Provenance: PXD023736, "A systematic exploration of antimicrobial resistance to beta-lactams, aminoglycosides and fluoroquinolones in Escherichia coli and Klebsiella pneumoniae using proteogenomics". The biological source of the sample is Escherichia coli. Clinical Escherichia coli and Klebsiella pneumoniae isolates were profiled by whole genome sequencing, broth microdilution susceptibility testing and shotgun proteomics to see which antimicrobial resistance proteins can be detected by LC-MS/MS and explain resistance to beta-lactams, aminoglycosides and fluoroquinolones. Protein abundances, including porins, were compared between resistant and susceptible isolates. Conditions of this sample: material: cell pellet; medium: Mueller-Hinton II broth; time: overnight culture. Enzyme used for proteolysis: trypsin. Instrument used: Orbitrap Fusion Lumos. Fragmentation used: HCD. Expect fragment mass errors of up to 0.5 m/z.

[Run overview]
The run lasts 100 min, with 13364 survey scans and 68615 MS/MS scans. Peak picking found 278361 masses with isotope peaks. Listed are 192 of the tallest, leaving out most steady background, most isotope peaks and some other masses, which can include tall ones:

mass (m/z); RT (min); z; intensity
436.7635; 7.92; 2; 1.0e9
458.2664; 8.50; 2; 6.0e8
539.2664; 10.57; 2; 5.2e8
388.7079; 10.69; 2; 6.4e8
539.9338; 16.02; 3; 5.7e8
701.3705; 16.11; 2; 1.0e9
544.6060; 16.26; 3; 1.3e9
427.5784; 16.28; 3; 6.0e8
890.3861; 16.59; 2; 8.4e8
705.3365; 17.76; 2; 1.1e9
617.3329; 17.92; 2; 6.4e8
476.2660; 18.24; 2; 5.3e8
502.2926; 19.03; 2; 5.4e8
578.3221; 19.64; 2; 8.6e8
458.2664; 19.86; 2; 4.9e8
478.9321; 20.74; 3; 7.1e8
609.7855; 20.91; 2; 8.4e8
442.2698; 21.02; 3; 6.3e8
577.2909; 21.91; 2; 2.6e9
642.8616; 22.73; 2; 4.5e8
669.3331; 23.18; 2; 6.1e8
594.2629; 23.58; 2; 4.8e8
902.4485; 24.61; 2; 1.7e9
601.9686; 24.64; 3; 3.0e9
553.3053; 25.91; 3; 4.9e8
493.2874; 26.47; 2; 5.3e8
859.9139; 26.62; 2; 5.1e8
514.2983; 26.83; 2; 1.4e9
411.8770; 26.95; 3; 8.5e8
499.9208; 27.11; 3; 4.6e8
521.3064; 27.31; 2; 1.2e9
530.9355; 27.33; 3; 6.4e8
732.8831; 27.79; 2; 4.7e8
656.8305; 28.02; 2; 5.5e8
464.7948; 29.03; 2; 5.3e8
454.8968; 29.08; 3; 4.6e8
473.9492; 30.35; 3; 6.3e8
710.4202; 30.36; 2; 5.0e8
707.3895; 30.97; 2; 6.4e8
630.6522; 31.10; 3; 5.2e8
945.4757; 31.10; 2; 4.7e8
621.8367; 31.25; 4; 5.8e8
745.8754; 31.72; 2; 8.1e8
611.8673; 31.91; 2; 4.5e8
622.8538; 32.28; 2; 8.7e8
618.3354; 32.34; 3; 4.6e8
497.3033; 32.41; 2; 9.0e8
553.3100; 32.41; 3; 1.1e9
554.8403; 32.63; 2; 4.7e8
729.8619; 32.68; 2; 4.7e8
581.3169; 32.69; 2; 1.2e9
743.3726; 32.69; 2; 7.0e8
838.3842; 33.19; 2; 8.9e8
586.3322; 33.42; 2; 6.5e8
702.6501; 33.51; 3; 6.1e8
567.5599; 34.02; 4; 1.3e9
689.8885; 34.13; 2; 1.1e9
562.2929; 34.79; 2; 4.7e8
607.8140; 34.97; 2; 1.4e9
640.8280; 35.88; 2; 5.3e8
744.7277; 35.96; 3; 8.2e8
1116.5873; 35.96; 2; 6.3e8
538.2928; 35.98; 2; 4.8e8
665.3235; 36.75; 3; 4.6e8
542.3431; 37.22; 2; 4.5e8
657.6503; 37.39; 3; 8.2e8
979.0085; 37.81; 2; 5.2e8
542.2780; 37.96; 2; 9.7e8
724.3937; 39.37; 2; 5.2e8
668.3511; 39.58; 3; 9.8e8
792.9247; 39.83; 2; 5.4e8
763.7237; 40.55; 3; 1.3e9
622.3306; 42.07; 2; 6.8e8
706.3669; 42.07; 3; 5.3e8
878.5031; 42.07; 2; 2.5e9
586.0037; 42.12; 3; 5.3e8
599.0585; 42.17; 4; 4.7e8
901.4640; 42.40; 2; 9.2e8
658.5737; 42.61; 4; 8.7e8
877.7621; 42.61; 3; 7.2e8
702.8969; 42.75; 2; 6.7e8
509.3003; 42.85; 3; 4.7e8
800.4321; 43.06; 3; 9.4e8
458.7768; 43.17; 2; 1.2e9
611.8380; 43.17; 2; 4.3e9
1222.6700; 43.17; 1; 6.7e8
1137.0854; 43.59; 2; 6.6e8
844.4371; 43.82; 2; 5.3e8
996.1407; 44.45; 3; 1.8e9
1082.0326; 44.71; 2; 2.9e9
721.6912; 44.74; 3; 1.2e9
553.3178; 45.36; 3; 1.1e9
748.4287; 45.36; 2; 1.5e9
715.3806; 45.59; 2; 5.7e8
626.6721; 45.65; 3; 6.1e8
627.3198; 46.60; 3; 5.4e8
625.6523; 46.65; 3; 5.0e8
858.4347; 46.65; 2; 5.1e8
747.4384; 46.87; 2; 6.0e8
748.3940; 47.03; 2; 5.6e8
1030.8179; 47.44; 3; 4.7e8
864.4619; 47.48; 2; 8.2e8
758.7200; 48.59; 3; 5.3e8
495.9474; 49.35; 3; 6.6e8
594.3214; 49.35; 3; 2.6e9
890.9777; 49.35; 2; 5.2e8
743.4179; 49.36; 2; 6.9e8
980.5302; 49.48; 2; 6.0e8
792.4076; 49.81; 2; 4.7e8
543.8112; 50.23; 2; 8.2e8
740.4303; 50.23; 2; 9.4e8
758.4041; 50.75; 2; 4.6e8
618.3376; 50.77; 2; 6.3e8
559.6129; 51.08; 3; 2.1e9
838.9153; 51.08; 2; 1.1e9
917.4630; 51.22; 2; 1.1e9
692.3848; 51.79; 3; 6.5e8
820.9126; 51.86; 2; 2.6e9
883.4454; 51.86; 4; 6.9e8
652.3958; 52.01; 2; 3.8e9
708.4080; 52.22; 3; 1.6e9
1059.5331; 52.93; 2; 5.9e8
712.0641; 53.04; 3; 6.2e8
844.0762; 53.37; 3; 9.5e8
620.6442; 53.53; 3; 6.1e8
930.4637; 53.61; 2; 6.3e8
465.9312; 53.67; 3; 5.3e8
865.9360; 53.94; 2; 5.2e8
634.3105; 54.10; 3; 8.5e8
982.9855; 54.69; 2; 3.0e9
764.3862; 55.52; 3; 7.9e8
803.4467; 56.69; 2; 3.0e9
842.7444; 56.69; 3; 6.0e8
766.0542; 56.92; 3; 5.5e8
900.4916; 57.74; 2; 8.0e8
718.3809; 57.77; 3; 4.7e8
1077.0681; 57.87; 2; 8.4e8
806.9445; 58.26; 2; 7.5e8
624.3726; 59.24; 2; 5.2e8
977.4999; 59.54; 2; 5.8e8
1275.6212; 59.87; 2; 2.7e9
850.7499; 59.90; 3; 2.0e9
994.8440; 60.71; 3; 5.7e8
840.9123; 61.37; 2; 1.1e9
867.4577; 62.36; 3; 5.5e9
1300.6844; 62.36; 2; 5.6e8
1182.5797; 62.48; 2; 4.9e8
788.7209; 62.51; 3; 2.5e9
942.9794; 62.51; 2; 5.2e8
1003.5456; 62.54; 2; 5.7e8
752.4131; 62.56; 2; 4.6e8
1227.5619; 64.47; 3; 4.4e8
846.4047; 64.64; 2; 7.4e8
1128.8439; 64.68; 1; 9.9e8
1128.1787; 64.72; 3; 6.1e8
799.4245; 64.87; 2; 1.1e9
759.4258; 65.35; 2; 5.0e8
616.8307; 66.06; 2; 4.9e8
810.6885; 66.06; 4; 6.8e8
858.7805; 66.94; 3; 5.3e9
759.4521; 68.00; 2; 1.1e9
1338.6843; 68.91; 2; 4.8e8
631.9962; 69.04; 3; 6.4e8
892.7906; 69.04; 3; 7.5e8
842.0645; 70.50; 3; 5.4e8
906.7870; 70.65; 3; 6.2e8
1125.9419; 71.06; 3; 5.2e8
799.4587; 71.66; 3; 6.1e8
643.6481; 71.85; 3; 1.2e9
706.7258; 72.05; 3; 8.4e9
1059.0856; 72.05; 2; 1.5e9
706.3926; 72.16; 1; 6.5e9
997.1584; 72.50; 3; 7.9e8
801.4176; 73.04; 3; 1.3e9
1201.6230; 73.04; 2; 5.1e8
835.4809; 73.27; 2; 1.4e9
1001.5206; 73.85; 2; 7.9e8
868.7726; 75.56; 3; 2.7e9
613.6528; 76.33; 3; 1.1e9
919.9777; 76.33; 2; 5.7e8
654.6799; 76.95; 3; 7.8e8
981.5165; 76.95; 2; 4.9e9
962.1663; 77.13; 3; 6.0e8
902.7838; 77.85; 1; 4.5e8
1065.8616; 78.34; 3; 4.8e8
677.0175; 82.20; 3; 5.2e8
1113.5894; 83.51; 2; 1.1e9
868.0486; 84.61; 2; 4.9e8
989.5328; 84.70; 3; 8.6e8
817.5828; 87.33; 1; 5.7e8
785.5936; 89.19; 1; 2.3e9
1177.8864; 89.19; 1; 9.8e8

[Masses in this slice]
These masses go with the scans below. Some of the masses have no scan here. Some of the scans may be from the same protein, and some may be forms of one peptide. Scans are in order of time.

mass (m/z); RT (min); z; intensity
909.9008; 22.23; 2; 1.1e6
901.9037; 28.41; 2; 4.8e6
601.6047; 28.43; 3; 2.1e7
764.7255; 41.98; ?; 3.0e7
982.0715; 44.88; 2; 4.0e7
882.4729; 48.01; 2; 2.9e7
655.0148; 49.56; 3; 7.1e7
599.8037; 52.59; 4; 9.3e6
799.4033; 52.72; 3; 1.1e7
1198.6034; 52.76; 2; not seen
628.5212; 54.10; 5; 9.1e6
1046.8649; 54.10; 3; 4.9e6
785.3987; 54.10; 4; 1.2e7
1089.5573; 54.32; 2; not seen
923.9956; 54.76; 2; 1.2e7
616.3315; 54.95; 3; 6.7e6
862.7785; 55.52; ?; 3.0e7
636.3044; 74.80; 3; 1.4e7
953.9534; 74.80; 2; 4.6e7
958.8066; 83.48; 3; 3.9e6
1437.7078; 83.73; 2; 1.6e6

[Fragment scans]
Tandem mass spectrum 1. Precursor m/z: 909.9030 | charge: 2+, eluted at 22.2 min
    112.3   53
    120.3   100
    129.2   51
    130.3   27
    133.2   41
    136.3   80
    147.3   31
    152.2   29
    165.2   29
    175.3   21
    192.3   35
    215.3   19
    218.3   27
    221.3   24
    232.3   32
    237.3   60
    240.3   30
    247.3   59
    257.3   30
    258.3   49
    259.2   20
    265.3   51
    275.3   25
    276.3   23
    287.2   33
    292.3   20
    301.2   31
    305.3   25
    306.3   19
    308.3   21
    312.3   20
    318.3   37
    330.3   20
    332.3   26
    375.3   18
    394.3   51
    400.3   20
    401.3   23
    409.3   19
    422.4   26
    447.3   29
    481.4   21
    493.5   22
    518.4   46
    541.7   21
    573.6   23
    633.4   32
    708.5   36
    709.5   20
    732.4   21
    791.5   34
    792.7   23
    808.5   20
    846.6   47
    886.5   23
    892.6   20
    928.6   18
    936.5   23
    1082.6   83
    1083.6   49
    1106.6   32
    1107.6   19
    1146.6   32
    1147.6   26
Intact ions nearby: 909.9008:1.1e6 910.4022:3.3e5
Hits:
  YTFC(cam)TPGHM(ox)GGTAFQK 90%
Protein: Inducible lysine decarboxylase (cadA, P0A9H4)
Fragment assignments:
    112.3   53 <?>
    120.3   100 <Imm-F>
    129.2   51 <y(1)-H2O>
    130.3   27 <?>
    133.2   41 <?>
    136.3   80 <?>
    147.3   31 <y(1)>
    152.2   29 <?>
    165.2   29 <?>
    175.3   21 <?>
    192.3   35 <?>
    215.3   19 <?>
    218.3   27 <?>
    221.3   24 <?>
    232.3   32 <?>
    237.3   60 <a(2)>
    240.3   30 <?>
    247.3   59 <b(2)-H2O>
    257.3   30 <y(2)-H2O>
    258.3   49 <?>
    259.2   20 <?>
    265.3   51 <b(2)>
    275.3   25 <y(2)>
    276.3   23 <?>
    287.2   33 <?>
    292.3   20 <?>
    301.2   31 <?>
    305.3   25 <?>
    306.3   19 <?>
    308.3   21 <?>
    312.3   20 <?>
    318.3   37 <?>
    330.3   20 <?>
    332.3   26 <?>
    375.3   18 <?>
    394.3   51 <b(3)-H2O>
    400.3   20 <?>
    401.3   23 <?>
    409.3   19 <?>
    422.4   26 <y(3)>
    447.3   29 <?>
    481.4   21 <?>
    493.5   22 <y(4)>
    518.4   46 <?>
    541.7   21 <?>
    573.6   23 <?>
    633.4   32 <?>
    708.5   36 <y(7)>
    709.5   20 <y(7) isotope>
    732.4   21 <?>
    791.5   34 <?>
    792.7   23 <?>
    808.5   20 <?>
    846.6   47 <?>
    886.5   23 <?>
    892.6   20 <?>
    928.6   18 <?>
    936.5   23 <?>
    1082.6   83 <?>
    1083.6   49 <?>
    1106.6   32 <?>
    1107.6   19 <?>
    1146.6   32 <y(11)>
    1147.6   26 <y(11) isotope>

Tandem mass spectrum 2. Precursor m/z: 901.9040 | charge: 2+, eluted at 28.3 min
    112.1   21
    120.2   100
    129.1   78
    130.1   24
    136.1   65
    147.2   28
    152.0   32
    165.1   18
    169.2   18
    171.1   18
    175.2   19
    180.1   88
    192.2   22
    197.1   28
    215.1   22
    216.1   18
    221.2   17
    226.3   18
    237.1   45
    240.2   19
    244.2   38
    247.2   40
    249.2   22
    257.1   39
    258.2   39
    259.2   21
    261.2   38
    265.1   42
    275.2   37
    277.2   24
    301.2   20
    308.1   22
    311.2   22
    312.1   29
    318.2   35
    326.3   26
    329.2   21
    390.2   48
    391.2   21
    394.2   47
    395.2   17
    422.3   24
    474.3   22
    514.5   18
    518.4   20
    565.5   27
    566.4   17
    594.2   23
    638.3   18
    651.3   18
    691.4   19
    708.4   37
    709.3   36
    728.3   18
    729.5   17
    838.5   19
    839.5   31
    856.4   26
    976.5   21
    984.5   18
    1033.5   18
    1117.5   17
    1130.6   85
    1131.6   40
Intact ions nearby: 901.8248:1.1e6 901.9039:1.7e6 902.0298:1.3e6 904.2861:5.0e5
Against scan 1, the neutral mass is about 16.00 Da lighter. Shared peaks include that scan's b(2), y(1), y(2), y(3) and y(7). Moved by the same mass: scan 1's y(11) to 1130.6.
Hits:
  YTFC(cam)TPGHMGGTAFQK 99%
Protein: Inducible lysine decarboxylase (cadA, P0A9H4)
Fragment assignments:
    112.1   21 <?>
    120.2   100 <Imm-F>
    129.1   78 <y(1)-H2O>
    130.1   24 <?>
    136.1   65 <?>
    147.2   28 <y(1)>
    152.0   32 <?>
    165.1   18 <?>
    169.2   18 <?>
    171.1   18 <?>
    175.2   19 <?>
    180.1   88 <?>
    192.2   22 <?>
    197.1   28 <?>
    215.1   22 <?>
    216.1   18 <?>
    221.2   17 <?>
    226.3   18 <?>
    237.1   45 <a(2)>
    240.2   19 <?>
    244.2   38 <?>
    247.2   40 <b(2)-H2O>
    249.2   22 <?>
    257.1   39 <y(2)-H2O>
    258.2   39 <y(2)-NH3>
    259.2   21 <?>
    261.2   38 <?>
    265.1   42 <b(2)>
    275.2   37 <y(2)>
    277.2   24 <?>
    301.2   20 <?>
    308.1   22 <?>
    311.2   22 <?>
    312.1   29 <?>
    318.2   35 <?>
    326.3   26 <?>
    329.2   21 <?>
    390.2   48 <?>
    391.2   21 <?>
    394.2   47 <b(3)-H2O>
    395.2   17 <b(3)-H2O isotope>
    422.3   24 <y(3)>
    474.3   22 <?>
    514.5   18 <?>
    518.4   20 <?>
    565.5   27 <?>
    566.4   17 <?>
    594.2   23 <?>
    638.3   18 <?>
    651.3   18 <y(6)>
    691.4   19 <y(7)-NH3 or b(13)++>
    708.4   37 <y(7)>
    709.3   36 <?>
    728.3   18 <?>
    729.5   17 <?>
    838.5   19 <?>
    839.5   31 <y(8)>
    856.4   26 <?>
    976.5   21 <y(9)>
    984.5   18 <?>
    1033.5   18 <y(10)>
    1117.5   17 <?>
    1130.6   85 <y(11)>
    1131.6   40 <y(11) isotope>

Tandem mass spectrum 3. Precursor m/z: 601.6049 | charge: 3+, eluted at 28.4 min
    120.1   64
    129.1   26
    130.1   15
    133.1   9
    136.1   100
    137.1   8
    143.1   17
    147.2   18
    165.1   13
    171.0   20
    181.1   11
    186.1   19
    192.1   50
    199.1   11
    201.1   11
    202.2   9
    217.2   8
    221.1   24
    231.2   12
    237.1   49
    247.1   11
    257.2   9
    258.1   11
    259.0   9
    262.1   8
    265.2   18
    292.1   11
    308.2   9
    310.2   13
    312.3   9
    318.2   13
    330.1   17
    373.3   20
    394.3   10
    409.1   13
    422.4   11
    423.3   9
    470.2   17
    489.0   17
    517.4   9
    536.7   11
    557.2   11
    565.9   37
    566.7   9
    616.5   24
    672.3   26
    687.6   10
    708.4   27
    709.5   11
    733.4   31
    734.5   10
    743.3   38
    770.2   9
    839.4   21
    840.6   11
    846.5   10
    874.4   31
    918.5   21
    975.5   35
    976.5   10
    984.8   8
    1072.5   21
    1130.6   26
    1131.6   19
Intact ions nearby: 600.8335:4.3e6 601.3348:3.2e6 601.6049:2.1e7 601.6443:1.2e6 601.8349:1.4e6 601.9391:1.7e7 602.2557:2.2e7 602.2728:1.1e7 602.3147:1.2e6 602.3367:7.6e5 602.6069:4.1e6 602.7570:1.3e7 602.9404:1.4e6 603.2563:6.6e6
The same neutral mass as scan 2, in a different charge state and at about the same time. The peaks in common include that scan's b(2), y(1), y(3), y(7), y(8) and y(11).
Hits:
  YTFC(cam)TPGHMGGTAFQK 99%
Protein: Inducible lysine decarboxylase (cadA, P0A9H4)
Fragment assignments:
    120.1   64 <Imm-F>
    129.1   26 <y(1)-H2O>
    130.1   15 <?>
    133.1   9 <?>
    136.1   100 <Imm-Y>
    137.1   8 <?>
    143.1   17 <?>
    147.2   18 <y(1)>
    165.1   13 <?>
    171.0   20 <?>
    181.1   11 <?>
    186.1   19 <?>
    192.1   50 <?>
    199.1   11 <?>
    201.1   11 <?>
    202.2   9 <?>
    217.2   8 <?>
    221.1   24 <?>
    231.2   12 <?>
    237.1   49 <a(2)>
    247.1   11 <b(2)-H2O or y(4)++>
    257.2   9 <y(2)-H2O>
    258.1   11 <?>
    259.0   9 <?>
    262.1   8 <?>
    265.2   18 <b(2)>
    292.1   11 <?>
    308.2   9 <?>
    310.2   13 <?>
    312.3   9 <?>
    318.2   13 <?>
    330.1   17 <?>
    373.3   20 <?>
    394.3   10 <b(3)-H2O>
    409.1   13 <?>
    422.4   11 <y(3)>
    423.3   9 <?>
    470.2   17 <?>
    489.0   17 <y(9)++>
    517.4   9 <y(10)++>
    536.7   11 <?>
    557.2   11 <?>
    565.9   37 <y(11)++>
    566.7   9 <?>
    616.5   24 <y(12)++>
    672.3   26 <?>
    687.6   10 <?>
    708.4   27 <y(7)>
    709.5   11 <y(7) isotope>
    733.4   31 <?>
    734.5   10 <?>
    743.3   38 <?>
    770.2   9 <y(14)++>
    839.4   21 <y(8)>
    840.6   11 <y(8) isotope>
    846.5   10 <?>
    874.4   31 <?>
    918.5   21 <?>
    975.5   35 <?>
    976.5   10 <?>
    984.8   8 <?>
    1072.5   21 <?>
    1130.6   26 <y(11)>
    1131.6   19 <y(11) isotope>

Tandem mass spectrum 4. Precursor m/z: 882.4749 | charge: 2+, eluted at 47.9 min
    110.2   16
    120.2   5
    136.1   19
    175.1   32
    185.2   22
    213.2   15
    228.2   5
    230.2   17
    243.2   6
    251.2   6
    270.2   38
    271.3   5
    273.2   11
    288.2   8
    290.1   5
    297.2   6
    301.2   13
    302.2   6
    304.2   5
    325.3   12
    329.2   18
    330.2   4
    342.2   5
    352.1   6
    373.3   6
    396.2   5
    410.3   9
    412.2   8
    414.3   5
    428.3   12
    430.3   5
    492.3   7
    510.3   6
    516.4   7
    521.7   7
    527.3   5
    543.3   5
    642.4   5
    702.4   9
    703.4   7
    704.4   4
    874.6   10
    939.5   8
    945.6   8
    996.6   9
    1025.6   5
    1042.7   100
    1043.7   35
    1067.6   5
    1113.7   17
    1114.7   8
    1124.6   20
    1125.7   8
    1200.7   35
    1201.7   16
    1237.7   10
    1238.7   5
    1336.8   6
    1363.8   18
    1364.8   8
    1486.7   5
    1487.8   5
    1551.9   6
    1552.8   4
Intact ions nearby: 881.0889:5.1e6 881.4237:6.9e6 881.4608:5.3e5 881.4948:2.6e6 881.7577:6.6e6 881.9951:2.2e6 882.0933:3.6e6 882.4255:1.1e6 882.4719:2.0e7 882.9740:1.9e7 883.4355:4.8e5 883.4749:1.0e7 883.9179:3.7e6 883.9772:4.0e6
Hits:
  IVGMYSAPAGSTILIDR 99%
Protein: Inducible lysine decarboxylase (cadA, P0A9H4)
Fragment assignments:
    110.2   16 <?>
    120.2   5 <?>
    136.1   19 <Imm-Y>
    175.1   32 <y(1)>
    185.2   22 <a(2)>
    213.2   15 <b(2)>
    228.2   5 <?>
    230.2   17 <?>
    243.2   6 <?>
    251.2   6 <?>
    270.2   38 <b(3)>
    271.3   5 <?>
    273.2   11 <y(2)-NH3>
    288.2   8 <?>
    290.1   5 <y(2)>
    297.2   6 <?>
    301.2   13 <?>
    302.2   6 <?>
    304.2   5 <?>
    325.3   12 <?>
    329.2   18 <?>
    330.2   4 <?>
    342.2   5 <?>
    352.1   6 <?>
    373.3   6 <a(4)>
    396.2   5 <?>
    410.3   9 <?>
    412.2   8 <?>
    414.3   5 <?>
    428.3   12 <?>
    430.3   5 <?>
    492.3   7 <?>
    510.3   6 <?>
    516.4   7 <y(4)>
    521.7   7 <?>
    527.3   5 <?>
    543.3   5 <?>
    642.4   5 <?>
    702.4   9 <?>
    703.4   7 <?>
    704.4   4 <?>
    874.6   10 <y(8)>
    939.5   8 <?>
    945.6   8 <y(9)>
    996.6   9 <?>
    1025.6   5 <y(10)-NH3>
    1042.7   100 <y(10)>
    1043.7   35 <y(10) isotope>
    1067.6   5 <?>
    1113.7   17 <y(11)>
    1114.7   8 <y(11) isotope>
    1124.6   20 <?>
    1125.7   8 <?>
    1200.7   35 <y(12)>
    1201.7   16 <y(12) isotope>
    1237.7   10 <?>
    1238.7   5 <?>
    1336.8   6 <?>
    1363.8   18 <y(13)>
    1364.8   8 <y(13) isotope>
    1486.7   5 <?>
    1487.8   5 <?>
    1551.9   6 <y(15)>
    1552.8   4 <y(15) isotope>

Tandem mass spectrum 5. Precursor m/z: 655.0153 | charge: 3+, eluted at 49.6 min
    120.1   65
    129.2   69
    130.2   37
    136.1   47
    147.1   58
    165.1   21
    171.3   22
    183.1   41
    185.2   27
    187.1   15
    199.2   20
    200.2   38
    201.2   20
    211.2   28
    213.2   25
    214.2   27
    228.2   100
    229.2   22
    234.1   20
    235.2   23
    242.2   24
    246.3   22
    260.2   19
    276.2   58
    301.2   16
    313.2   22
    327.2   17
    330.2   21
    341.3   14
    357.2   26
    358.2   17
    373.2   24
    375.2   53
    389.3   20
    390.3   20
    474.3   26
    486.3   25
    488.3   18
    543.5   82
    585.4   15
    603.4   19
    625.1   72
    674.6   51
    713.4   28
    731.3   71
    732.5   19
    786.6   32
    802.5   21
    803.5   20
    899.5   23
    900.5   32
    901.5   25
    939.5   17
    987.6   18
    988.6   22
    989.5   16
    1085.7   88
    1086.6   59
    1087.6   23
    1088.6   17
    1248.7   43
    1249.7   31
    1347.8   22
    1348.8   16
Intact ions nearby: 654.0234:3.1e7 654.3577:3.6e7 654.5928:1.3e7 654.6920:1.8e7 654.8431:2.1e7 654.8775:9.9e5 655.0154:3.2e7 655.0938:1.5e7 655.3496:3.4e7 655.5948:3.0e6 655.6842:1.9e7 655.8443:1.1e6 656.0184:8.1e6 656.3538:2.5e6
Hits:
  LNFQIVYPNDRDDLLK 99%
Protein: Inducible lysine decarboxylase (cadA, P0A9H4)
Fragment assignments:
    120.1   65 <Imm-F>
    129.2   69 <y(1)-H2O>
    130.2   37 <?>
    136.1   47 <Imm-Y>
    147.1   58 <y(1)>
    165.1   21 <?>
    171.3   22 <?>
    183.1   41 <?>
    185.2   27 <?>
    187.1   15 <y(3)++>
    199.2   20 <?>
    200.2   38 <a(2)>
    201.2   20 <?>
    211.2   28 <b(2)-NH3>
    213.2   25 <?>
    214.2   27 <?>
    228.2   100 <b(2)>
    229.2   22 <?>
    234.1   20 <?>
    235.2   23 <?>
    242.2   24 <y(2)-H2O>
    246.3   22 <?>
    260.2   19 <y(2)>
    276.2   58 <?>
    301.2   16 <?>
    313.2   22 <?>
    327.2   17 <?>
    330.2   21 <y(8)+++>
    341.3   14 <?>
    357.2   26 <b(3)-H2O>
    358.2   17 <?>
    373.2   24 <y(3)>
    375.2   53 <b(3)>
    389.3   20 <?>
    390.3   20 <?>
    474.3   26 <?>
    486.3   25 <?>
    488.3   18 <y(4) or b(8)++>
    543.5   82 <y(9)++>
    585.4   15 <y(5)-H2O>
    603.4   19 <y(5)>
    625.1   72 <y(10)++>
    674.6   51 <y(11)++>
    713.4   28 <?>
    731.3   71 <y(12)++>
    732.5   19 <?>
    786.6   32 <?>
    802.5   21 <?>
    803.5   20 <?>
    899.5   23 <?>
    900.5   32 <?>
    901.5   25 <?>
    939.5   17 <?>
    987.6   18 <?>
    988.6   22 <y(8)>
    989.5   16 <y(8) isotope>
    1085.7   88 <y(9)>
    1086.6   59 <y(9) isotope>
    1087.6   23 <?>
    1088.6   17 <?>
    1248.7   43 <y(10)>
    1249.7   31 <y(10) isotope>
    1347.8   22 <y(11)>
    1348.8   16 <y(11) isotope>

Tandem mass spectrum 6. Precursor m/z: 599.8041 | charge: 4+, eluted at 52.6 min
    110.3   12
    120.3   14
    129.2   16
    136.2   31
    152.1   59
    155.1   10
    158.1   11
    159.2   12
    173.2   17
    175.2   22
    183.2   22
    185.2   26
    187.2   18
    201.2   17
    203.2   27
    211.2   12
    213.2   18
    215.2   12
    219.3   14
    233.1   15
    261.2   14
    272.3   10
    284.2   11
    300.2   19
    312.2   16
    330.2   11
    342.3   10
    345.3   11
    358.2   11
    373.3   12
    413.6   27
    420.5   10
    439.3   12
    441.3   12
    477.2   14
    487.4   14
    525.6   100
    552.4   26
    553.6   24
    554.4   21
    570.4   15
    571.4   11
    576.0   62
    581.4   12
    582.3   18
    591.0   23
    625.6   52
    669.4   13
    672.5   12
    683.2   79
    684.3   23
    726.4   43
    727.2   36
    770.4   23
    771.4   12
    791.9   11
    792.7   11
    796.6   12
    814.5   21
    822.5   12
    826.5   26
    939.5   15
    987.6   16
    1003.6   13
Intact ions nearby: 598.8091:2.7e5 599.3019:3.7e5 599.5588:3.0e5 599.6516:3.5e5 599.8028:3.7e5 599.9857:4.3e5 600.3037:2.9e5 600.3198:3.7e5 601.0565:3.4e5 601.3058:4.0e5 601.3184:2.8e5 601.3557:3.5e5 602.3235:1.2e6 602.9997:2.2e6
Hits:
  SLTHLMMMSDVTPIYFRPTR 99%
Protein: Inducible lysine decarboxylase (cadA, P0A9H4)
Fragment assignments:
    110.3   12 <Imm-H>
    120.3   14 <Imm-F>
    129.2   16 <?>
    136.2   31 <Imm-Y>
    152.1   59 <?>
    155.1   10 <?>
    158.1   11 <y(1)-NH3>
    159.2   12 <?>
    173.2   17 <a(2)>
    175.2   22 <y(1)>
    183.2   22 <b(2)-H2O>
    185.2   26 <?>
    187.2   18 <?>
    201.2   17 <b(2)>
    203.2   27 <?>
    211.2   12 <?>
    213.2   18 <?>
    215.2   12 <?>
    219.3   14 <?>
    233.1   15 <?>
    261.2   14 <?>
    272.3   10 <?>
    284.2   11 <b(3)-H2O>
    300.2   19 <?>
    312.2   16 <?>
    330.2   11 <?>
    342.3   10 <b(6)++>
    345.3   11 <?>
    358.2   11 <?>
    373.3   12 <y(3)>
    413.6   27 <?>
    420.5   10 <y(6)++>
    439.3   12 <b(4)>
    441.3   12 <?>
    477.2   14 <?>
    487.4   14 <?>
    525.6   100 <y(8)++>
    552.4   26 <b(5)>
    553.6   24 <?>
    554.4   21 <?>
    570.4   15 <?>
    571.4   11 <?>
    576.0   62 <y(9)++>
    581.4   12 <?>
    582.3   18 <?>
    591.0   23 <?>
    625.6   52 <y(10)++>
    669.4   13 <?>
    672.5   12 <?>
    683.2   79 <y(11)++ or b(6)>
    684.3   23 <?>
    726.4   43 <y(12)++>
    727.2   36 <?>
    770.4   23 <?>
    771.4   12 <?>
    791.9   11 <y(13)++>
    792.7   11 <?>
    796.6   12 <?>
    814.5   21 <b(7)>
    822.5   12 <y(6)-NH3>
    826.5   26 <?>
    939.5   15 <?>
    987.6   16 <?>
    1003.6   13 <?>

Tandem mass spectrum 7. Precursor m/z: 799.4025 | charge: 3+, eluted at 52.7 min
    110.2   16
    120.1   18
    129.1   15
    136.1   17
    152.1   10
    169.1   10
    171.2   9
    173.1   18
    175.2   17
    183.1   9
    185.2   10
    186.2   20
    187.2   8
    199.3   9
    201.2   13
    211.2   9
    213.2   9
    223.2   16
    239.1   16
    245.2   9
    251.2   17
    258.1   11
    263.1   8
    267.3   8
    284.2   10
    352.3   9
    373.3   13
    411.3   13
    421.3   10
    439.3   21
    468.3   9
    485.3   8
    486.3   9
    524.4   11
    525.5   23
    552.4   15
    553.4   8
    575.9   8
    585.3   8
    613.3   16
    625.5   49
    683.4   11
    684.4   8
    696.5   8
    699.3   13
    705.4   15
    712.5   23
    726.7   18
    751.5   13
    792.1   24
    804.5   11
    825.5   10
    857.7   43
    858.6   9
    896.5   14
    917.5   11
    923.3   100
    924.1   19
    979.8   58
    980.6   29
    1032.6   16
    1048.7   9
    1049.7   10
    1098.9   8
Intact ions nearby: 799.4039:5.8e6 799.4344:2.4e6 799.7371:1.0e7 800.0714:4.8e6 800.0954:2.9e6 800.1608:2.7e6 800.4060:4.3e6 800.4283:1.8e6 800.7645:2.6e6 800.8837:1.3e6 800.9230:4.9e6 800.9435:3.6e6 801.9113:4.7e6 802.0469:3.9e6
Same neutral mass as scan 6, at another charge and at about the same time. Shared peaks include that scan's b(5), y(1), y(3), y(8)++, y(9)++, y(10)++, y(12)++ and y(13)++.
Hits:
  SLTHLMMMSDVTPIYFRPTR 99%
Protein: Inducible lysine decarboxylase (cadA, P0A9H4)
Fragment assignments:
    110.2   16 <Imm-H>
    120.1   18 <Imm-F>
    129.1   15 <?>
    136.1   17 <Imm-Y>
    152.1   10 <?>
    169.1   10 <?>
    171.2   9 <?>
    173.1   18 <a(2)>
    175.2   17 <y(1)>
    183.1   9 <b(2)-H2O>
    185.2   10 <?>
    186.2   20 <?>
    187.2   8 <?>
    199.3   9 <?>
    201.2   13 <b(2)>
    211.2   9 <?>
    213.2   9 <?>
    223.2   16 <?>
    239.1   16 <?>
    245.2   9 <?>
    251.2   17 <?>
    258.1   11 <y(2)-H2O>
    263.1   8 <?>
    267.3   8 <?>
    284.2   10 <b(3)-H2O>
    352.3   9 <?>
    373.3   13 <y(3)>
    411.3   13 <?>
    421.3   10 <b(4)-H2O>
    439.3   21 <b(4)>
    468.3   9 <?>
    485.3   8 <?>
    486.3   9 <?>
    524.4   11 <?>
    525.5   23 <y(8)++>
    552.4   15 <b(5)>
    553.4   8 <?>
    575.9   8 <y(9)++>
    585.3   8 <?>
    613.3   16 <?>
    625.5   49 <y(10)++>
    683.4   11 <b(6)>
    684.4   8 <?>
    696.5   8 <?>
    699.3   13 <y(17)+++>
    705.4   15 <?>
    712.5   23 <?>
    726.7   18 <y(12)++>
    751.5   13 <?>
    792.1   24 <y(13)++>
    804.5   11 <?>
    825.5   10 <?>
    857.7   43 <y(14)++>
    858.6   9 <?>
    896.5   14 <?>
    917.5   11 <a(8)>
    923.3   100 <y(15)++>
    924.1   19 <?>
    979.8   58 <y(16)++>
    980.6   29 <?>
    1032.6   16 <b(9) or y(8)-NH3>
    1048.7   9 <?>
    1049.7   10 <y(8)>
    1098.9   8 <y(18)++>

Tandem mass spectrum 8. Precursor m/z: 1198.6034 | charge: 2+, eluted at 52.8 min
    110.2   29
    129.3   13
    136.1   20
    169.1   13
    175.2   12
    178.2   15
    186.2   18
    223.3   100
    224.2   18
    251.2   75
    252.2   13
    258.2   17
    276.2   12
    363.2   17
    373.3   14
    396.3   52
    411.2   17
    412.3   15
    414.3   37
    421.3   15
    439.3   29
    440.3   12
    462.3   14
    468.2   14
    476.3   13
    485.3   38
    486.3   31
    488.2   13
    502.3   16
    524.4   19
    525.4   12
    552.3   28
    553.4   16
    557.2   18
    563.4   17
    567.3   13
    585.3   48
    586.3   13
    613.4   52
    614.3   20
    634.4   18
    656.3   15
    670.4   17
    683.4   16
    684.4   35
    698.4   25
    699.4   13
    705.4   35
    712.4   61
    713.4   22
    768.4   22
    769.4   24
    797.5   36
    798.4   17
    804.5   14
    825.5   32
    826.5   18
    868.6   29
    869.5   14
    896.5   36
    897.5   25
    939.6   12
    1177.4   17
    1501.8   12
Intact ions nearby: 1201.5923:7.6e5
The same neutral mass as scan 6, in a different charge state and at about the same time. Recurring here: scan 6's b(4), b(5), y(1) and y(3).
Hits:
  SLTHLMMMSDVTPIYFRPTR 90%
Protein: Inducible lysine decarboxylase (cadA, P0A9H4)
Fragment assignments:
    110.2   29 <Imm-H>
    129.3   13 <?>
    136.1   20 <Imm-Y>
    169.1   13 <?>
    175.2   12 <y(1)>
    178.2   15 <?>
    186.2   18 <?>
    223.3   100 <?>
    224.2   18 <?>
    251.2   75 <?>
    252.2   13 <?>
    258.2   17 <y(2)-H2O>
    276.2   12 <y(2)>
    363.2   17 <?>
    373.3   14 <y(3)>
    396.3   52 <?>
    411.2   17 <a(4)>
    412.3   15 <?>
    414.3   37 <?>
    421.3   15 <b(4)-H2O>
    439.3   29 <b(4)>
    440.3   12 <?>
    462.3   14 <?>
    468.2   14 <?>
    476.3   13 <?>
    485.3   38 <?>
    486.3   31 <?>
    488.2   13 <?>
    502.3   16 <?>
    524.4   19 <a(5)>
    525.4   12 <?>
    552.3   28 <b(5)>
    553.4   16 <?>
    557.2   18 <?>
    563.4   17 <?>
    567.3   13 <?>
    585.3   48 <?>
    586.3   13 <?>
    613.4   52 <?>
    614.3   20 <?>
    634.4   18 <?>
    656.3   15 <?>
    670.4   17 <?>
    683.4   16 <b(6)>
    684.4   35 <?>
    698.4   25 <?>
    699.4   13 <?>
    705.4   35 <?>
    712.4   61 <?>
    713.4   22 <?>
    768.4   22 <?>
    769.4   24 <?>
    797.5   36 <?>
    798.4   17 <?>
    804.5   14 <?>
    825.5   32 <?>
    826.5   18 <?>
    868.6   29 <?>
    869.5   14 <?>
    896.5   36 <?>
    897.5   25 <?>
    939.6   12 <?>
    1177.4   17 <?>
    1501.8   12 <?>

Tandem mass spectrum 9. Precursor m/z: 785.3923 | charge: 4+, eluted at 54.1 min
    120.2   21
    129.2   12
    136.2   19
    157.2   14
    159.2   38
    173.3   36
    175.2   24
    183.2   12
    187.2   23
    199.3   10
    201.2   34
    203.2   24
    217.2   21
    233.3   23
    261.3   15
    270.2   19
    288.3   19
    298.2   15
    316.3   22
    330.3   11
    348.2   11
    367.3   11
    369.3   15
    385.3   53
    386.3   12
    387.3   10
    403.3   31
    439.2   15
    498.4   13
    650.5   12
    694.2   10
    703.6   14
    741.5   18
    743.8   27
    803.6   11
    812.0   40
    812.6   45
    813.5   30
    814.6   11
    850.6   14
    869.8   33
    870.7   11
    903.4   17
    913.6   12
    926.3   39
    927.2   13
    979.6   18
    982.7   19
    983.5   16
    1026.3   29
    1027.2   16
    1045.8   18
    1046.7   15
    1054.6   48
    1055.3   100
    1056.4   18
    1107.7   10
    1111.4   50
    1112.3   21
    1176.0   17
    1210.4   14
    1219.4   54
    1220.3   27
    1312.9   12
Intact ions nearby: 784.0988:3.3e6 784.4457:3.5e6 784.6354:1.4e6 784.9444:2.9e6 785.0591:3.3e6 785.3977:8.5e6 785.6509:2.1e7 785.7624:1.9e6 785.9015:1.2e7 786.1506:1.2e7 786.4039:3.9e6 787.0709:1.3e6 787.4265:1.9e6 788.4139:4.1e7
Hits:
  SDISISVSELGSLLDHSGPHKEAEQYIAR 90%
Protein: Inducible lysine decarboxylase (cadA, P0A9H4)
Fragment assignments:
    120.2   21 <?>
    129.2   12 <?>
    136.2   19 <Imm-Y>
    157.2   14 <y(1)-H2O>
    159.2   38 <?>
    173.3   36 <?>
    175.2   24 <y(1)>
    183.2   12 <?>
    187.2   23 <?>
    199.3   10 <?>
    201.2   34 <?>
    203.2   24 <b(2)>
    217.2   21 <?>
    233.3   23 <?>
    261.3   15 <?>
    270.2   19 <?>
    288.3   19 <a(3)>
    298.2   15 <b(3)-H2O>
    316.3   22 <b(3)>
    330.3   11 <?>
    348.2   11 <?>
    367.3   11 <?>
    369.3   15 <?>
    385.3   53 <b(4)-H2O>
    386.3   12 <b(4)-H2O isotope>
    387.3   10 <?>
    403.3   31 <b(4)>
    439.2   15 <?>
    498.4   13 <b(5)-H2O>
    650.5   12 <y(5)>
    694.2   10 <?>
    703.6   14 <y(19)+++>
    741.5   18 <y(20)+++>
    743.8   27 <?>
    803.6   11 <?>
    812.0   40 <y(14)++>
    812.6   45 <?>
    813.5   30 <?>
    814.6   11 <?>
    850.6   14 <y(7)>
    869.8   33 <y(15)++>
    870.7   11 <?>
    903.4   17 <?>
    913.6   12 <?>
    926.3   39 <y(16)++>
    927.2   13 <?>
    979.6   18 <y(8)>
    982.7   19 <y(17)++>
    983.5   16 <?>
    1026.3   29 <y(18)++>
    1027.2   16 <?>
    1045.8   18 <?>
    1046.7   15 <?>
    1054.6   48 <y(19)++>
    1055.3   100 <?>
    1056.4   18 <?>
    1107.7   10 <y(9)>
    1111.4   50 <y(20)++>
    1112.3   21 <?>
    1176.0   17 <y(21)++>
    1210.4   14 <?>
    1219.4   54 <y(22)++>
    1220.3   27 <?>
    1312.9   12 <?>

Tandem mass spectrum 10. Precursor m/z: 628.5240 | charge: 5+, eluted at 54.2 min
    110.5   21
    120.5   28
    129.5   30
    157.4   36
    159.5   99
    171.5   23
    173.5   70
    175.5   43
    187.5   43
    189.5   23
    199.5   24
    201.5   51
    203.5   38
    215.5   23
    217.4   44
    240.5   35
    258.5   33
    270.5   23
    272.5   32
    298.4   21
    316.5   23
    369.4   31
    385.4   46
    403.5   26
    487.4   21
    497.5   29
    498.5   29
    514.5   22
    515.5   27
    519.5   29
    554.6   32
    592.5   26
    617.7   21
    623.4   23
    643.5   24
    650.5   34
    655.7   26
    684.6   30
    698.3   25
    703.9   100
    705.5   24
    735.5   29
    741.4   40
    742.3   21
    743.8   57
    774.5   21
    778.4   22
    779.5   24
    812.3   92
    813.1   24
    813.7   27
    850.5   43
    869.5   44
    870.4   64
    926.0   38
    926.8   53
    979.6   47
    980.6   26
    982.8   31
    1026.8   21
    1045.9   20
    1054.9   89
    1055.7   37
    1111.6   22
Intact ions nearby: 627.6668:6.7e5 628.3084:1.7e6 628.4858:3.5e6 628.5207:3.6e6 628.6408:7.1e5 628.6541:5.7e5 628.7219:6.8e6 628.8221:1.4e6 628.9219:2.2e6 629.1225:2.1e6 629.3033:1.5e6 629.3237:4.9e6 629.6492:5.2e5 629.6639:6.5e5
Same neutral mass as scan 9, at another charge and at about the same time. The peaks in common include scan 9's y(7), y(8), y(14)++, y(15)++, y(16)++, y(17)++, y(19)++ and y(20)+++.
Hits:
  SDISISVSELGSLLDHSGPHKEAEQYIAR 90%
Protein: Inducible lysine decarboxylase (cadA, P0A9H4)
Fragment assignments:
    110.5   21 <?>
    120.5   28 <?>
    129.5   30 <?>
    157.4   36 <?>
    159.5   99 <?>
    171.5   23 <?>
    173.5   70 <?>
    175.5   43 <?>
    187.5   43 <?>
    189.5   23 <?>
    199.5   24 <?>
    201.5   51 <?>
    203.5   38 <?>
    215.5   23 <?>
    217.4   44 <?>
    240.5   35 <?>
    258.5   33 <?>
    270.5   23 <?>
    272.5   32 <?>
    298.4   21 <?>
    316.5   23 <?>
    369.4   31 <?>
    385.4   46 <?>
    403.5   26 <?>
    487.4   21 <?>
    497.5   29 <?>
    498.5   29 <?>
    514.5   22 <?>
    515.5   27 <?>
    519.5   29 <?>
    554.6   32 <?>
    592.5   26 <?>
    617.7   21 <?>
    623.4   23 <?>
    643.5   24 <?>
    650.5   34 <y(5)>
    655.7   26 <y(17)+++>
    684.6   30 <?>
    698.3   25 <?>
    703.9   100 <?>
    705.5   24 <?>
    735.5   29 <?>
    741.4   40 <y(20)+++>
    742.3   21 <?>
    743.8   57 <?>
    774.5   21 <?>
    778.4   22 <?>
    779.5   24 <y(6)>
    812.3   92 <y(14)++>
    813.1   24 <?>
    813.7   27 <?>
    850.5   43 <y(7)>
    869.5   44 <y(15)++>
    870.4   64 <?>
    926.0   38 <y(16)++>
    926.8   53 <?>
    979.6   47 <y(8)>
    980.6   26 <y(8) isotope>
    982.8   31 <y(17)++>
    1026.8   21 <?>
    1045.9   20 <?>
    1054.9   89 <y(19)++>
    1055.7   37 <?>
    1111.6   22 <?>

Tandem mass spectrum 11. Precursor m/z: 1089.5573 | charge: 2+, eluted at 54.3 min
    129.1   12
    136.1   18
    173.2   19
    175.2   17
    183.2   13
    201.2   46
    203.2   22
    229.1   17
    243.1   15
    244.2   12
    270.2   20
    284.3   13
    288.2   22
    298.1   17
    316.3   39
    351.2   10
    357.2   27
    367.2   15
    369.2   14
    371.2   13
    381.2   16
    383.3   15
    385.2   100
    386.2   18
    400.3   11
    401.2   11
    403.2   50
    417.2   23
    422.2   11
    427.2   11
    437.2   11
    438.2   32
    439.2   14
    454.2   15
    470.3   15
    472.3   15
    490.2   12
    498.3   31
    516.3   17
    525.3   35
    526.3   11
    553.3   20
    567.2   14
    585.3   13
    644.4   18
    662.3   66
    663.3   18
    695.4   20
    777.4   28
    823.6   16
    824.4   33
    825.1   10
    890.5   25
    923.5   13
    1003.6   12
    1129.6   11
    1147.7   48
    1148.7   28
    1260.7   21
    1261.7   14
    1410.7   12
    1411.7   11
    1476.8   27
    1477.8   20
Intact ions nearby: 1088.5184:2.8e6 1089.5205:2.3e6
Compared with scan 9, the neutral mass is about 960.44 Da lighter. Shared peaks include that scan's b(2), b(3) and b(4). Moved by the same mass, divided by the ion's charge: that scan's y(21)++ to 695.4 (y(13)++ here).
Hits:
  SDISISVSELGSLLDHSGPHK 99%
Protein: Inducible lysine decarboxylase (cadA, P0A9H4)
Fragment assignments:
    129.1   12 <y(1)-H2O>
    136.1   18 <?>
    173.2   19 <?>
    175.2   17 <a(2)>
    183.2   13 <?>
    201.2   46 <?>
    203.2   22 <b(2)>
    229.1   17 <?>
    243.1   15 <?>
    244.2   12 <?>
    270.2   20 <?>
    284.3   13 <y(2)>
    288.2   22 <a(3)>
    298.1   17 <b(3)-H2O>
    316.3   39 <b(3)>
    351.2   10 <?>
    357.2   27 <?>
    367.2   15 <?>
    369.2   14 <?>
    371.2   13 <?>
    381.2   16 <y(3)>
    383.3   15 <?>
    385.2   100 <b(4)-H2O>
    386.2   18 <b(4)-H2O isotope>
    400.3   11 <?>
    401.2   11 <?>
    403.2   50 <b(4)>
    417.2   23 <?>
    422.2   11 <?>
    427.2   11 <?>
    437.2   11 <?>
    438.2   32 <y(4)>
    439.2   14 <?>
    454.2   15 <?>
    470.3   15 <?>
    472.3   15 <?>
    490.2   12 <?>
    498.3   31 <b(5)-H2O>
    516.3   17 <b(5)>
    525.3   35 <y(5)>
    526.3   11 <y(5) isotope>
    553.3   20 <?>
    567.2   14 <?>
    585.3   13 <b(6)-H2O>
    644.4   18 <y(6)-H2O>
    662.3   66 <y(6)>
    663.3   18 <y(6) isotope>
    695.4   20 <y(13)++>
    777.4   28 <y(7)>
    823.6   16 <?>
    824.4   33 <?>
    825.1   10 <?>
    890.5   25 <y(8)>
    923.5   13 <?>
    1003.6   12 <y(9)>
    1129.6   11 <?>
    1147.7   48 <y(11)>
    1148.7   28 <y(11) isotope>
    1260.7   21 <y(12)>
    1261.7   14 <y(12) isotope>
    1410.7   12 <?>
    1411.7   11 <?>
    1476.8   27 <y(14)>
    1477.8   20 <y(14) isotope>

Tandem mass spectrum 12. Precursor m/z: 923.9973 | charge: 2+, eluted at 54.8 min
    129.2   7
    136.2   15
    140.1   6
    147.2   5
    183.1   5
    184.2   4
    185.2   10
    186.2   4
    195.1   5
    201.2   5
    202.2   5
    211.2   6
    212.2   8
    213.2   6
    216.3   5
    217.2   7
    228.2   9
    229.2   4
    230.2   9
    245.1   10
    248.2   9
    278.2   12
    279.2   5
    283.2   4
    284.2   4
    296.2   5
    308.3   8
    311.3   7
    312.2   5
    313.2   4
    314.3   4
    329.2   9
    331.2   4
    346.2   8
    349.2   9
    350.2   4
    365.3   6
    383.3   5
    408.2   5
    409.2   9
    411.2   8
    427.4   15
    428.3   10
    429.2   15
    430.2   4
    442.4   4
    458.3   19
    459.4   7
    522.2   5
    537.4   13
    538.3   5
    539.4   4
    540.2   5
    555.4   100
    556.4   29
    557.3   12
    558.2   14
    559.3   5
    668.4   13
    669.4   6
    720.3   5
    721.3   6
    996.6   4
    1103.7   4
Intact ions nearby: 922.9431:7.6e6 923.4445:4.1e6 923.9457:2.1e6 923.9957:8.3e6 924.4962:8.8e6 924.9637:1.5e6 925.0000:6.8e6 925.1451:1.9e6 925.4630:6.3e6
Hits:
  QTTDEYINTILPPLTK 99%
Protein: Inducible lysine decarboxylase (cadA, P0A9H4)
Fragment assignments:
    129.2   7 <y(1)-H2O>
    136.2   15 <Imm-Y>
    140.1   6 <?>
    147.2   5 <y(1)>
    183.1   5 <?>
    184.2   4 <?>
    185.2   10 <?>
    186.2   4 <?>
    195.1   5 <?>
    201.2   5 <?>
    202.2   5 <a(2)>
    211.2   6 <?>
    212.2   8 <b(2)-H2O>
    213.2   6 <?>
    216.3   5 <?>
    217.2   7 <?>
    228.2   9 <?>
    229.2   4 <?>
    230.2   9 <b(2) or y(2)-H2O>
    245.1   10 <?>
    248.2   9 <y(2)>
    278.2   12 <?>
    279.2   5 <?>
    283.2   4 <?>
    284.2   4 <?>
    296.2   5 <?>
    308.3   8 <?>
    311.3   7 <?>
    312.2   5 <?>
    313.2   4 <?>
    314.3   4 <?>
    329.2   9 <?>
    331.2   4 <b(3)>
    346.2   8 <?>
    349.2   9 <?>
    350.2   4 <?>
    365.3   6 <?>
    383.3   5 <?>
    408.2   5 <?>
    409.2   9 <?>
    411.2   8 <?>
    427.4   15 <?>
    428.3   10 <?>
    429.2   15 <b(4)-NH3>
    430.2   4 <b(4)-NH3 isotope>
    442.4   4 <?>
    458.3   19 <y(4)>
    459.4   7 <y(4) isotope>
    522.2   5 <?>
    537.4   13 <y(5)-H2O>
    538.3   5 <?>
    539.4   4 <?>
    540.2   5 <?>
    555.4   100 <y(5)>
    556.4   29 <y(5) isotope>
    557.3   12 <?>
    558.2   14 <b(5)-NH3>
    559.3   5 <b(5)-NH3 isotope>
    668.4   13 <y(6)>
    669.4   6 <y(6) isotope>
    720.3   5 <b(6)-H2O>
    721.3   6 <b(6)-NH3>
    996.6   4 <y(9)>
    1103.7   4 <?>

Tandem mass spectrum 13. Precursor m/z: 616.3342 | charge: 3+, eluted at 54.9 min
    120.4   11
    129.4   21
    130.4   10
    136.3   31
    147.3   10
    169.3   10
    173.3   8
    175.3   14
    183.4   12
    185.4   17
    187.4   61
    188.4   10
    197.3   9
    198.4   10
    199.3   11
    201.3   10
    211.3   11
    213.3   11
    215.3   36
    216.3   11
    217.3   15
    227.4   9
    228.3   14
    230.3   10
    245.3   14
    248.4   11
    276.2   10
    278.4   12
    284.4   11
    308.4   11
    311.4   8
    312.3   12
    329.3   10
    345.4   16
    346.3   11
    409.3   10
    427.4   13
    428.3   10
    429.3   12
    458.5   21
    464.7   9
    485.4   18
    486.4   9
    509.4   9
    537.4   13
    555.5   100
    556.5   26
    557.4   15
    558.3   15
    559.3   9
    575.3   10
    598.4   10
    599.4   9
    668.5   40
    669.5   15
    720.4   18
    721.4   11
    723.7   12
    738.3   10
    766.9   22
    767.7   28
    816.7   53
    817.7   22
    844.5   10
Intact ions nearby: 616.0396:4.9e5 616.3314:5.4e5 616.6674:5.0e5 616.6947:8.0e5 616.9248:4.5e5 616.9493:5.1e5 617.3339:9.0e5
Same neutral mass as scan 12, in a different charge state and at about the same time. The peaks in common include that scan's y(1), y(2), y(4), y(5) and y(6).
Hits:
  QTTDEYINTILPPLTK 99%
Protein: Inducible lysine decarboxylase (cadA, P0A9H4)
Fragment assignments:
    120.4   11 <?>
    129.4   21 <?>
    130.4   10 <?>
    136.3   31 <Imm-Y>
    147.3   10 <y(1)>
    169.3   10 <?>
    173.3   8 <?>
    175.3   14 <?>
    183.4   12 <?>
    185.4   17 <?>
    187.4   61 <?>
    188.4   10 <?>
    197.3   9 <?>
    198.4   10 <?>
    199.3   11 <?>
    201.3   10 <?>
    211.3   11 <?>
    213.3   11 <?>
    215.3   36 <?>
    216.3   11 <?>
    217.3   15 <?>
    227.4   9 <?>
    228.3   14 <?>
    230.3   10 <b(2) or y(2)-H2O>
    245.3   14 <?>
    248.4   11 <y(2)>
    276.2   10 <?>
    278.4   12 <?>
    284.4   11 <?>
    308.4   11 <?>
    311.4   8 <?>
    312.3   12 <?>
    329.3   10 <?>
    345.4   16 <?>
    346.3   11 <?>
    409.3   10 <?>
    427.4   13 <?>
    428.3   10 <?>
    429.3   12 <?>
    458.5   21 <y(4)>
    464.7   9 <?>
    485.4   18 <?>
    486.4   9 <?>
    509.4   9 <?>
    537.4   13 <y(5)-H2O>
    555.5   100 <y(5)>
    556.5   26 <y(5) isotope>
    557.4   15 <?>
    558.3   15 <?>
    559.3   9 <?>
    575.3   10 <b(5)>
    598.4   10 <?>
    599.4   9 <?>
    668.5   40 <y(6)>
    669.5   15 <y(6) isotope>
    720.4   18 <b(6)-H2O>
    721.4   11 <?>
    723.7   12 <?>
    738.3   10 <b(6)>
    766.9   22 <?>
    767.7   28 <?>
    816.7   53 <?>
    817.7   22 <?>
    844.5   10 <?>

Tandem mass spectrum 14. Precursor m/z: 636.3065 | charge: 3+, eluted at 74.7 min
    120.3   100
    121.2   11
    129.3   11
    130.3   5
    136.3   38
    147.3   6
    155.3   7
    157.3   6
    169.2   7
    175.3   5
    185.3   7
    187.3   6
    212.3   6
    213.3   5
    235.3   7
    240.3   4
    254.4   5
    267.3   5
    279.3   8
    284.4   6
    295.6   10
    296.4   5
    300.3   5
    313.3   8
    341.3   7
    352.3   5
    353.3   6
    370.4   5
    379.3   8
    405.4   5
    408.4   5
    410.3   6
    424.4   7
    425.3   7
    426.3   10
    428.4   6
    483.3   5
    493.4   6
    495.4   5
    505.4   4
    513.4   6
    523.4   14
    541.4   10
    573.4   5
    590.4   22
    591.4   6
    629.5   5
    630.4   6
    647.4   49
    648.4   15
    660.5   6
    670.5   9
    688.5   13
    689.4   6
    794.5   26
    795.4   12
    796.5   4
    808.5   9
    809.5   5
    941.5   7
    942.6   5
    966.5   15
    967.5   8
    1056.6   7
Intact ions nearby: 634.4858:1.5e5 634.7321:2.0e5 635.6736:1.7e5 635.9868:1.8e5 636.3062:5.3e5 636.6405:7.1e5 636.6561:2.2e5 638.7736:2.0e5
Hits:
  SPVGSLFYDFFGPNTMK 99%
Protein: Inducible lysine decarboxylase (cadA, P0A9H4)
Fragment assignments:
    120.3   100 <Imm-F>
    121.2   11 <?>
    129.3   11 <y(1)-H2O>
    130.3   5 <?>
    136.3   38 <Imm-Y>
    147.3   6 <y(1)>
    155.3   7 <?>
    157.3   6 <a(2)>
    169.2   7 <?>
    175.3   5 <?>
    185.3   7 <b(2)>
    187.3   6 <?>
    212.3   6 <?>
    213.3   5 <?>
    235.3   7 <?>
    240.3   4 <?>
    254.4   5 <?>
    267.3   5 <?>
    279.3   8 <?>
    284.4   6 <b(3)>
    295.6   10 <?>
    296.4   5 <?>
    300.3   5 <?>
    313.3   8 <a(4)>
    341.3   7 <b(4)>
    352.3   5 <?>
    353.3   6 <?>
    370.4   5 <?>
    379.3   8 <y(3)>
    405.4   5 <?>
    408.4   5 <?>
    410.3   6 <b(5)-H2O>
    424.4   7 <?>
    425.3   7 <?>
    426.3   10 <b(8)++>
    428.4   6 <b(5)>
    483.3   5 <?>
    493.4   6 <y(4)>
    495.4   5 <?>
    505.4   4 <?>
    513.4   6 <a(6)>
    523.4   14 <b(6)-H2O>
    541.4   10 <b(6)>
    573.4   5 <y(5)-NH3>
    590.4   22 <y(5)>
    591.4   6 <y(5) isotope>
    629.5   5 <y(6)-H2O>
    630.4   6 <?>
    647.4   49 <y(6)>
    648.4   15 <y(6) isotope>
    660.5   6 <a(7)>
    670.5   9 <b(7)-H2O>
    688.5   13 <b(7)>
    689.4   6 <b(7) isotope>
    794.5   26 <y(7)>
    795.4   12 <y(7) isotope>
    796.5   4 <?>
    808.5   9 <?>
    809.5   5 <?>
    941.5   7 <y(8)>
    942.6   5 <?>
    966.5   15 <b(9)>
    967.5   8 <b(9) isotope>
    1056.6   7 <y(9)>

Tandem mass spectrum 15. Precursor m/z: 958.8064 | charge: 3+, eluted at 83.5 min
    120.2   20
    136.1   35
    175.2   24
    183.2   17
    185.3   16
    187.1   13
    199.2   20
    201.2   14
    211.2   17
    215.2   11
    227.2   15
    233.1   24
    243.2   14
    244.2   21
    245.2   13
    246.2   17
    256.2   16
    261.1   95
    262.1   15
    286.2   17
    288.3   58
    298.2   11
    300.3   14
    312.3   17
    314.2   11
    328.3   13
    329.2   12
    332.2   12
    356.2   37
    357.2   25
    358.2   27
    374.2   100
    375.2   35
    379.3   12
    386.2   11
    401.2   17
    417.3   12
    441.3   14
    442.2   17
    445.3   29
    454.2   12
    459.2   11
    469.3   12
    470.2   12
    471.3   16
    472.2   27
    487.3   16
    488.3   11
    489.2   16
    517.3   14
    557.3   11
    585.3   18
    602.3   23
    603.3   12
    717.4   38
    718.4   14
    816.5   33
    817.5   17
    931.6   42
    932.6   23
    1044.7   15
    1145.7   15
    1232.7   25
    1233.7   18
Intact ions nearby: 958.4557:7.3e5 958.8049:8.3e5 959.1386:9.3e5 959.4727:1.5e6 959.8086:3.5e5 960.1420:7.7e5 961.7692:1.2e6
Hits:
  MNENLPLYAFANTYSTLDVSLNDLR 99%
Protein: Inducible lysine decarboxylase (cadA, P0A9H4)
Fragment assignments:
    120.2   20 <Imm-F>
    136.1   35 <Imm-Y>
    175.2   24 <y(1)>
    183.2   17 <?>
    185.3   16 <?>
    187.1   13 <?>
    199.2   20 <?>
    201.2   14 <?>
    211.2   17 <?>
    215.2   11 <?>
    227.2   15 <?>
    233.1   24 <?>
    243.2   14 <?>
    244.2   21 <?>
    245.2   13 <?>
    246.2   17 <b(2)>
    256.2   16 <?>
    261.1   95 <?>
    262.1   15 <?>
    286.2   17 <?>
    288.3   58 <y(2)>
    298.2   11 <?>
    300.3   14 <?>
    312.3   17 <?>
    314.2   11 <?>
    328.3   13 <?>
    329.2   12 <?>
    332.2   12 <?>
    356.2   37 <?>
    357.2   25 <?>
    358.2   27 <?>
    374.2   100 <?>
    375.2   35 <?>
    379.3   12 <?>
    386.2   11 <y(3)-NH3>
    401.2   17 <?>
    417.3   12 <?>
    441.3   14 <?>
    442.2   17 <?>
    445.3   29 <?>
    454.2   12 <?>
    459.2   11 <?>
    469.3   12 <?>
    470.2   12 <?>
    471.3   16 <b(4)-H2O>
    472.2   27 <b(4)-NH3>
    487.3   16 <?>
    488.3   11 <?>
    489.2   16 <b(4)>
    517.3   14 <y(4)>
    557.3   11 <?>
    585.3   18 <b(5)-NH3>
    602.3   23 <b(5)>
    603.3   12 <b(5) isotope>
    717.4   38 <y(6)>
    718.4   14 <y(6) isotope>
    816.5   33 <y(7)>
    817.5   17 <y(7) isotope>
    931.6   42 <y(8)>
    932.6   23 <y(8) isotope>
    1044.7   15 <y(9)>
    1145.7   15 <y(10)>
    1232.7   25 <y(11)>
    1233.7   18 <y(11) isotope>

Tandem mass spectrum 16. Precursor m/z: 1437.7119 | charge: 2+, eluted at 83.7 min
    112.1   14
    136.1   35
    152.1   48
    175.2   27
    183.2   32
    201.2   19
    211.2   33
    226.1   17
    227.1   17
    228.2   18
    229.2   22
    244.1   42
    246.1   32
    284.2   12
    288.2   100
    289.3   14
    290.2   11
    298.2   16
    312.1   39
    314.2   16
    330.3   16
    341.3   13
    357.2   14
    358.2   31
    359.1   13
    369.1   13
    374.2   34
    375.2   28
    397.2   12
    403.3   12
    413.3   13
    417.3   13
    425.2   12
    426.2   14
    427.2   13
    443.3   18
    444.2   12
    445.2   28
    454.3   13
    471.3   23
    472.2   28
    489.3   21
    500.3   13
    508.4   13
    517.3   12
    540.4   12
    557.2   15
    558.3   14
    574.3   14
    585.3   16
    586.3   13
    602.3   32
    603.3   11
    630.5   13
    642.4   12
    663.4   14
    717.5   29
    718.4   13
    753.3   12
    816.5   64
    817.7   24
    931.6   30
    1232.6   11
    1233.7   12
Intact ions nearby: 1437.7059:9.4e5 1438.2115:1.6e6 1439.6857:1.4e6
The same neutral mass as scan 15, in a different charge state and at about the same time. Shared peaks include scan 15's b(5), y(1), y(2), y(4), y(6), y(7), y(8) and y(11).
Hits:
  MNENLPLYAFANTYSTLDVSLNDLR 90%
Protein: Inducible lysine decarboxylase (cadA, P0A9H4)
Fragment assignments:
    112.1   14 <?>
    136.1   35 <Imm-Y>
    152.1   48 <?>
    175.2   27 <y(1)>
    183.2   32 <?>
    201.2   19 <?>
    211.2   33 <?>
    226.1   17 <?>
    227.1   17 <?>
    228.2   18 <?>
    229.2   22 <b(2)-NH3>
    244.1   42 <?>
    246.1   32 <b(2)>
    284.2   12 <?>
    288.2   100 <y(2)>
    289.3   14 <?>
    290.2   11 <?>
    298.2   16 <?>
    312.1   39 <?>
    314.2   16 <?>
    330.3   16 <?>
    341.3   13 <?>
    357.2   14 <b(3)-H2O>
    358.2   31 <b(3)-NH3>
    359.1   13 <?>
    369.1   13 <?>
    374.2   34 <?>
    375.2   28 <b(3)>
    397.2   12 <?>
    403.3   12 <y(3)>
    413.3   13 <?>
    417.3   13 <?>
    425.2   12 <?>
    426.2   14 <?>
    427.2   13 <?>
    443.3   18 <?>
    444.2   12 <?>
    445.2   28 <?>
    454.3   13 <?>
    471.3   23 <b(4)-H2O>
    472.2   28 <b(4)-NH3>
    489.3   21 <b(4)>
    500.3   13 <y(4)-NH3>
    508.4   13 <?>
    517.3   12 <y(4)>
    540.4   12 <?>
    557.2   15 <?>
    558.3   14 <?>
    574.3   14 <a(5)>
    585.3   16 <b(5)-NH3>
    586.3   13 <?>
    602.3   32 <b(5)>
    603.3   11 <b(5) isotope>
    630.5   13 <y(5)>
    642.4   12 <?>
    663.4   14 <?>
    717.5   29 <y(6)>
    718.4   13 <y(6) isotope>
    753.3   12 <?>
    816.5   64 <y(7)>
    817.7   24 <y(7) isotope>
    931.6   30 <y(8)>
    1232.6   11 <y(11)>
    1233.7   12 <?>

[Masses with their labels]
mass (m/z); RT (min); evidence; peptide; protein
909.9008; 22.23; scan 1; YTFC(cam)TPGHM(ox)GGTAFQK; cadA
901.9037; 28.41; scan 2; YTFC(cam)TPGHMGGTAFQK; cadA
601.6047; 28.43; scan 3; YTFC(cam)TPGHMGGTAFQK; cadA
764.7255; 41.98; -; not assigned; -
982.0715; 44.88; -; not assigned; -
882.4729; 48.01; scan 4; IVGMYSAPAGSTILIDR; cadA
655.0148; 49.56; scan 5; LNFQIVYPNDRDDLLK; cadA
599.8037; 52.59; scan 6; SLTHLMMMSDVTPIYFRPTR; cadA
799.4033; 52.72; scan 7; SLTHLMMMSDVTPIYFRPTR; cadA
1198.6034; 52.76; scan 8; SLTHLMMMSDVTPIYFRPTR; cadA
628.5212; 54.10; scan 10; SDISISVSELGSLLDHSGPHKEAEQYIAR; cadA
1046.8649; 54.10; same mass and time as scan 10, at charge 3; SDISISVSELGSLLDHSGPHKEAEQYIAR; cadA
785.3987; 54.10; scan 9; SDISISVSELGSLLDHSGPHKEAEQYIAR; cadA
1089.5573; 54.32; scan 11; SDISISVSELGSLLDHSGPHK; cadA
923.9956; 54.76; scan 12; QTTDEYINTILPPLTK; cadA
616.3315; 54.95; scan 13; QTTDEYINTILPPLTK; cadA
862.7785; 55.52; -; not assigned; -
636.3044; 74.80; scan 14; SPVGSLFYDFFGPNTMK; cadA
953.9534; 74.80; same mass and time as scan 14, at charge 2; SPVGSLFYDFFGPNTMK; cadA
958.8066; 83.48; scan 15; MNENLPLYAFANTYSTLDVSLNDLR; cadA
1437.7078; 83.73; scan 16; MNENLPLYAFANTYSTLDVSLNDLR; cadA

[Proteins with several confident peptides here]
- Scans 1, 2, 3, 4, 5, 6, 7, 8, 9, 10, 11, 12, 13, 14, 15 and 16: 9 peptides of Inducible lysine decarboxylase (cadA, P0A9H4). These scans cover residues 29-44, 73-97, 119-134, 145-206, 226-242 and 247-266 of its 715 residues.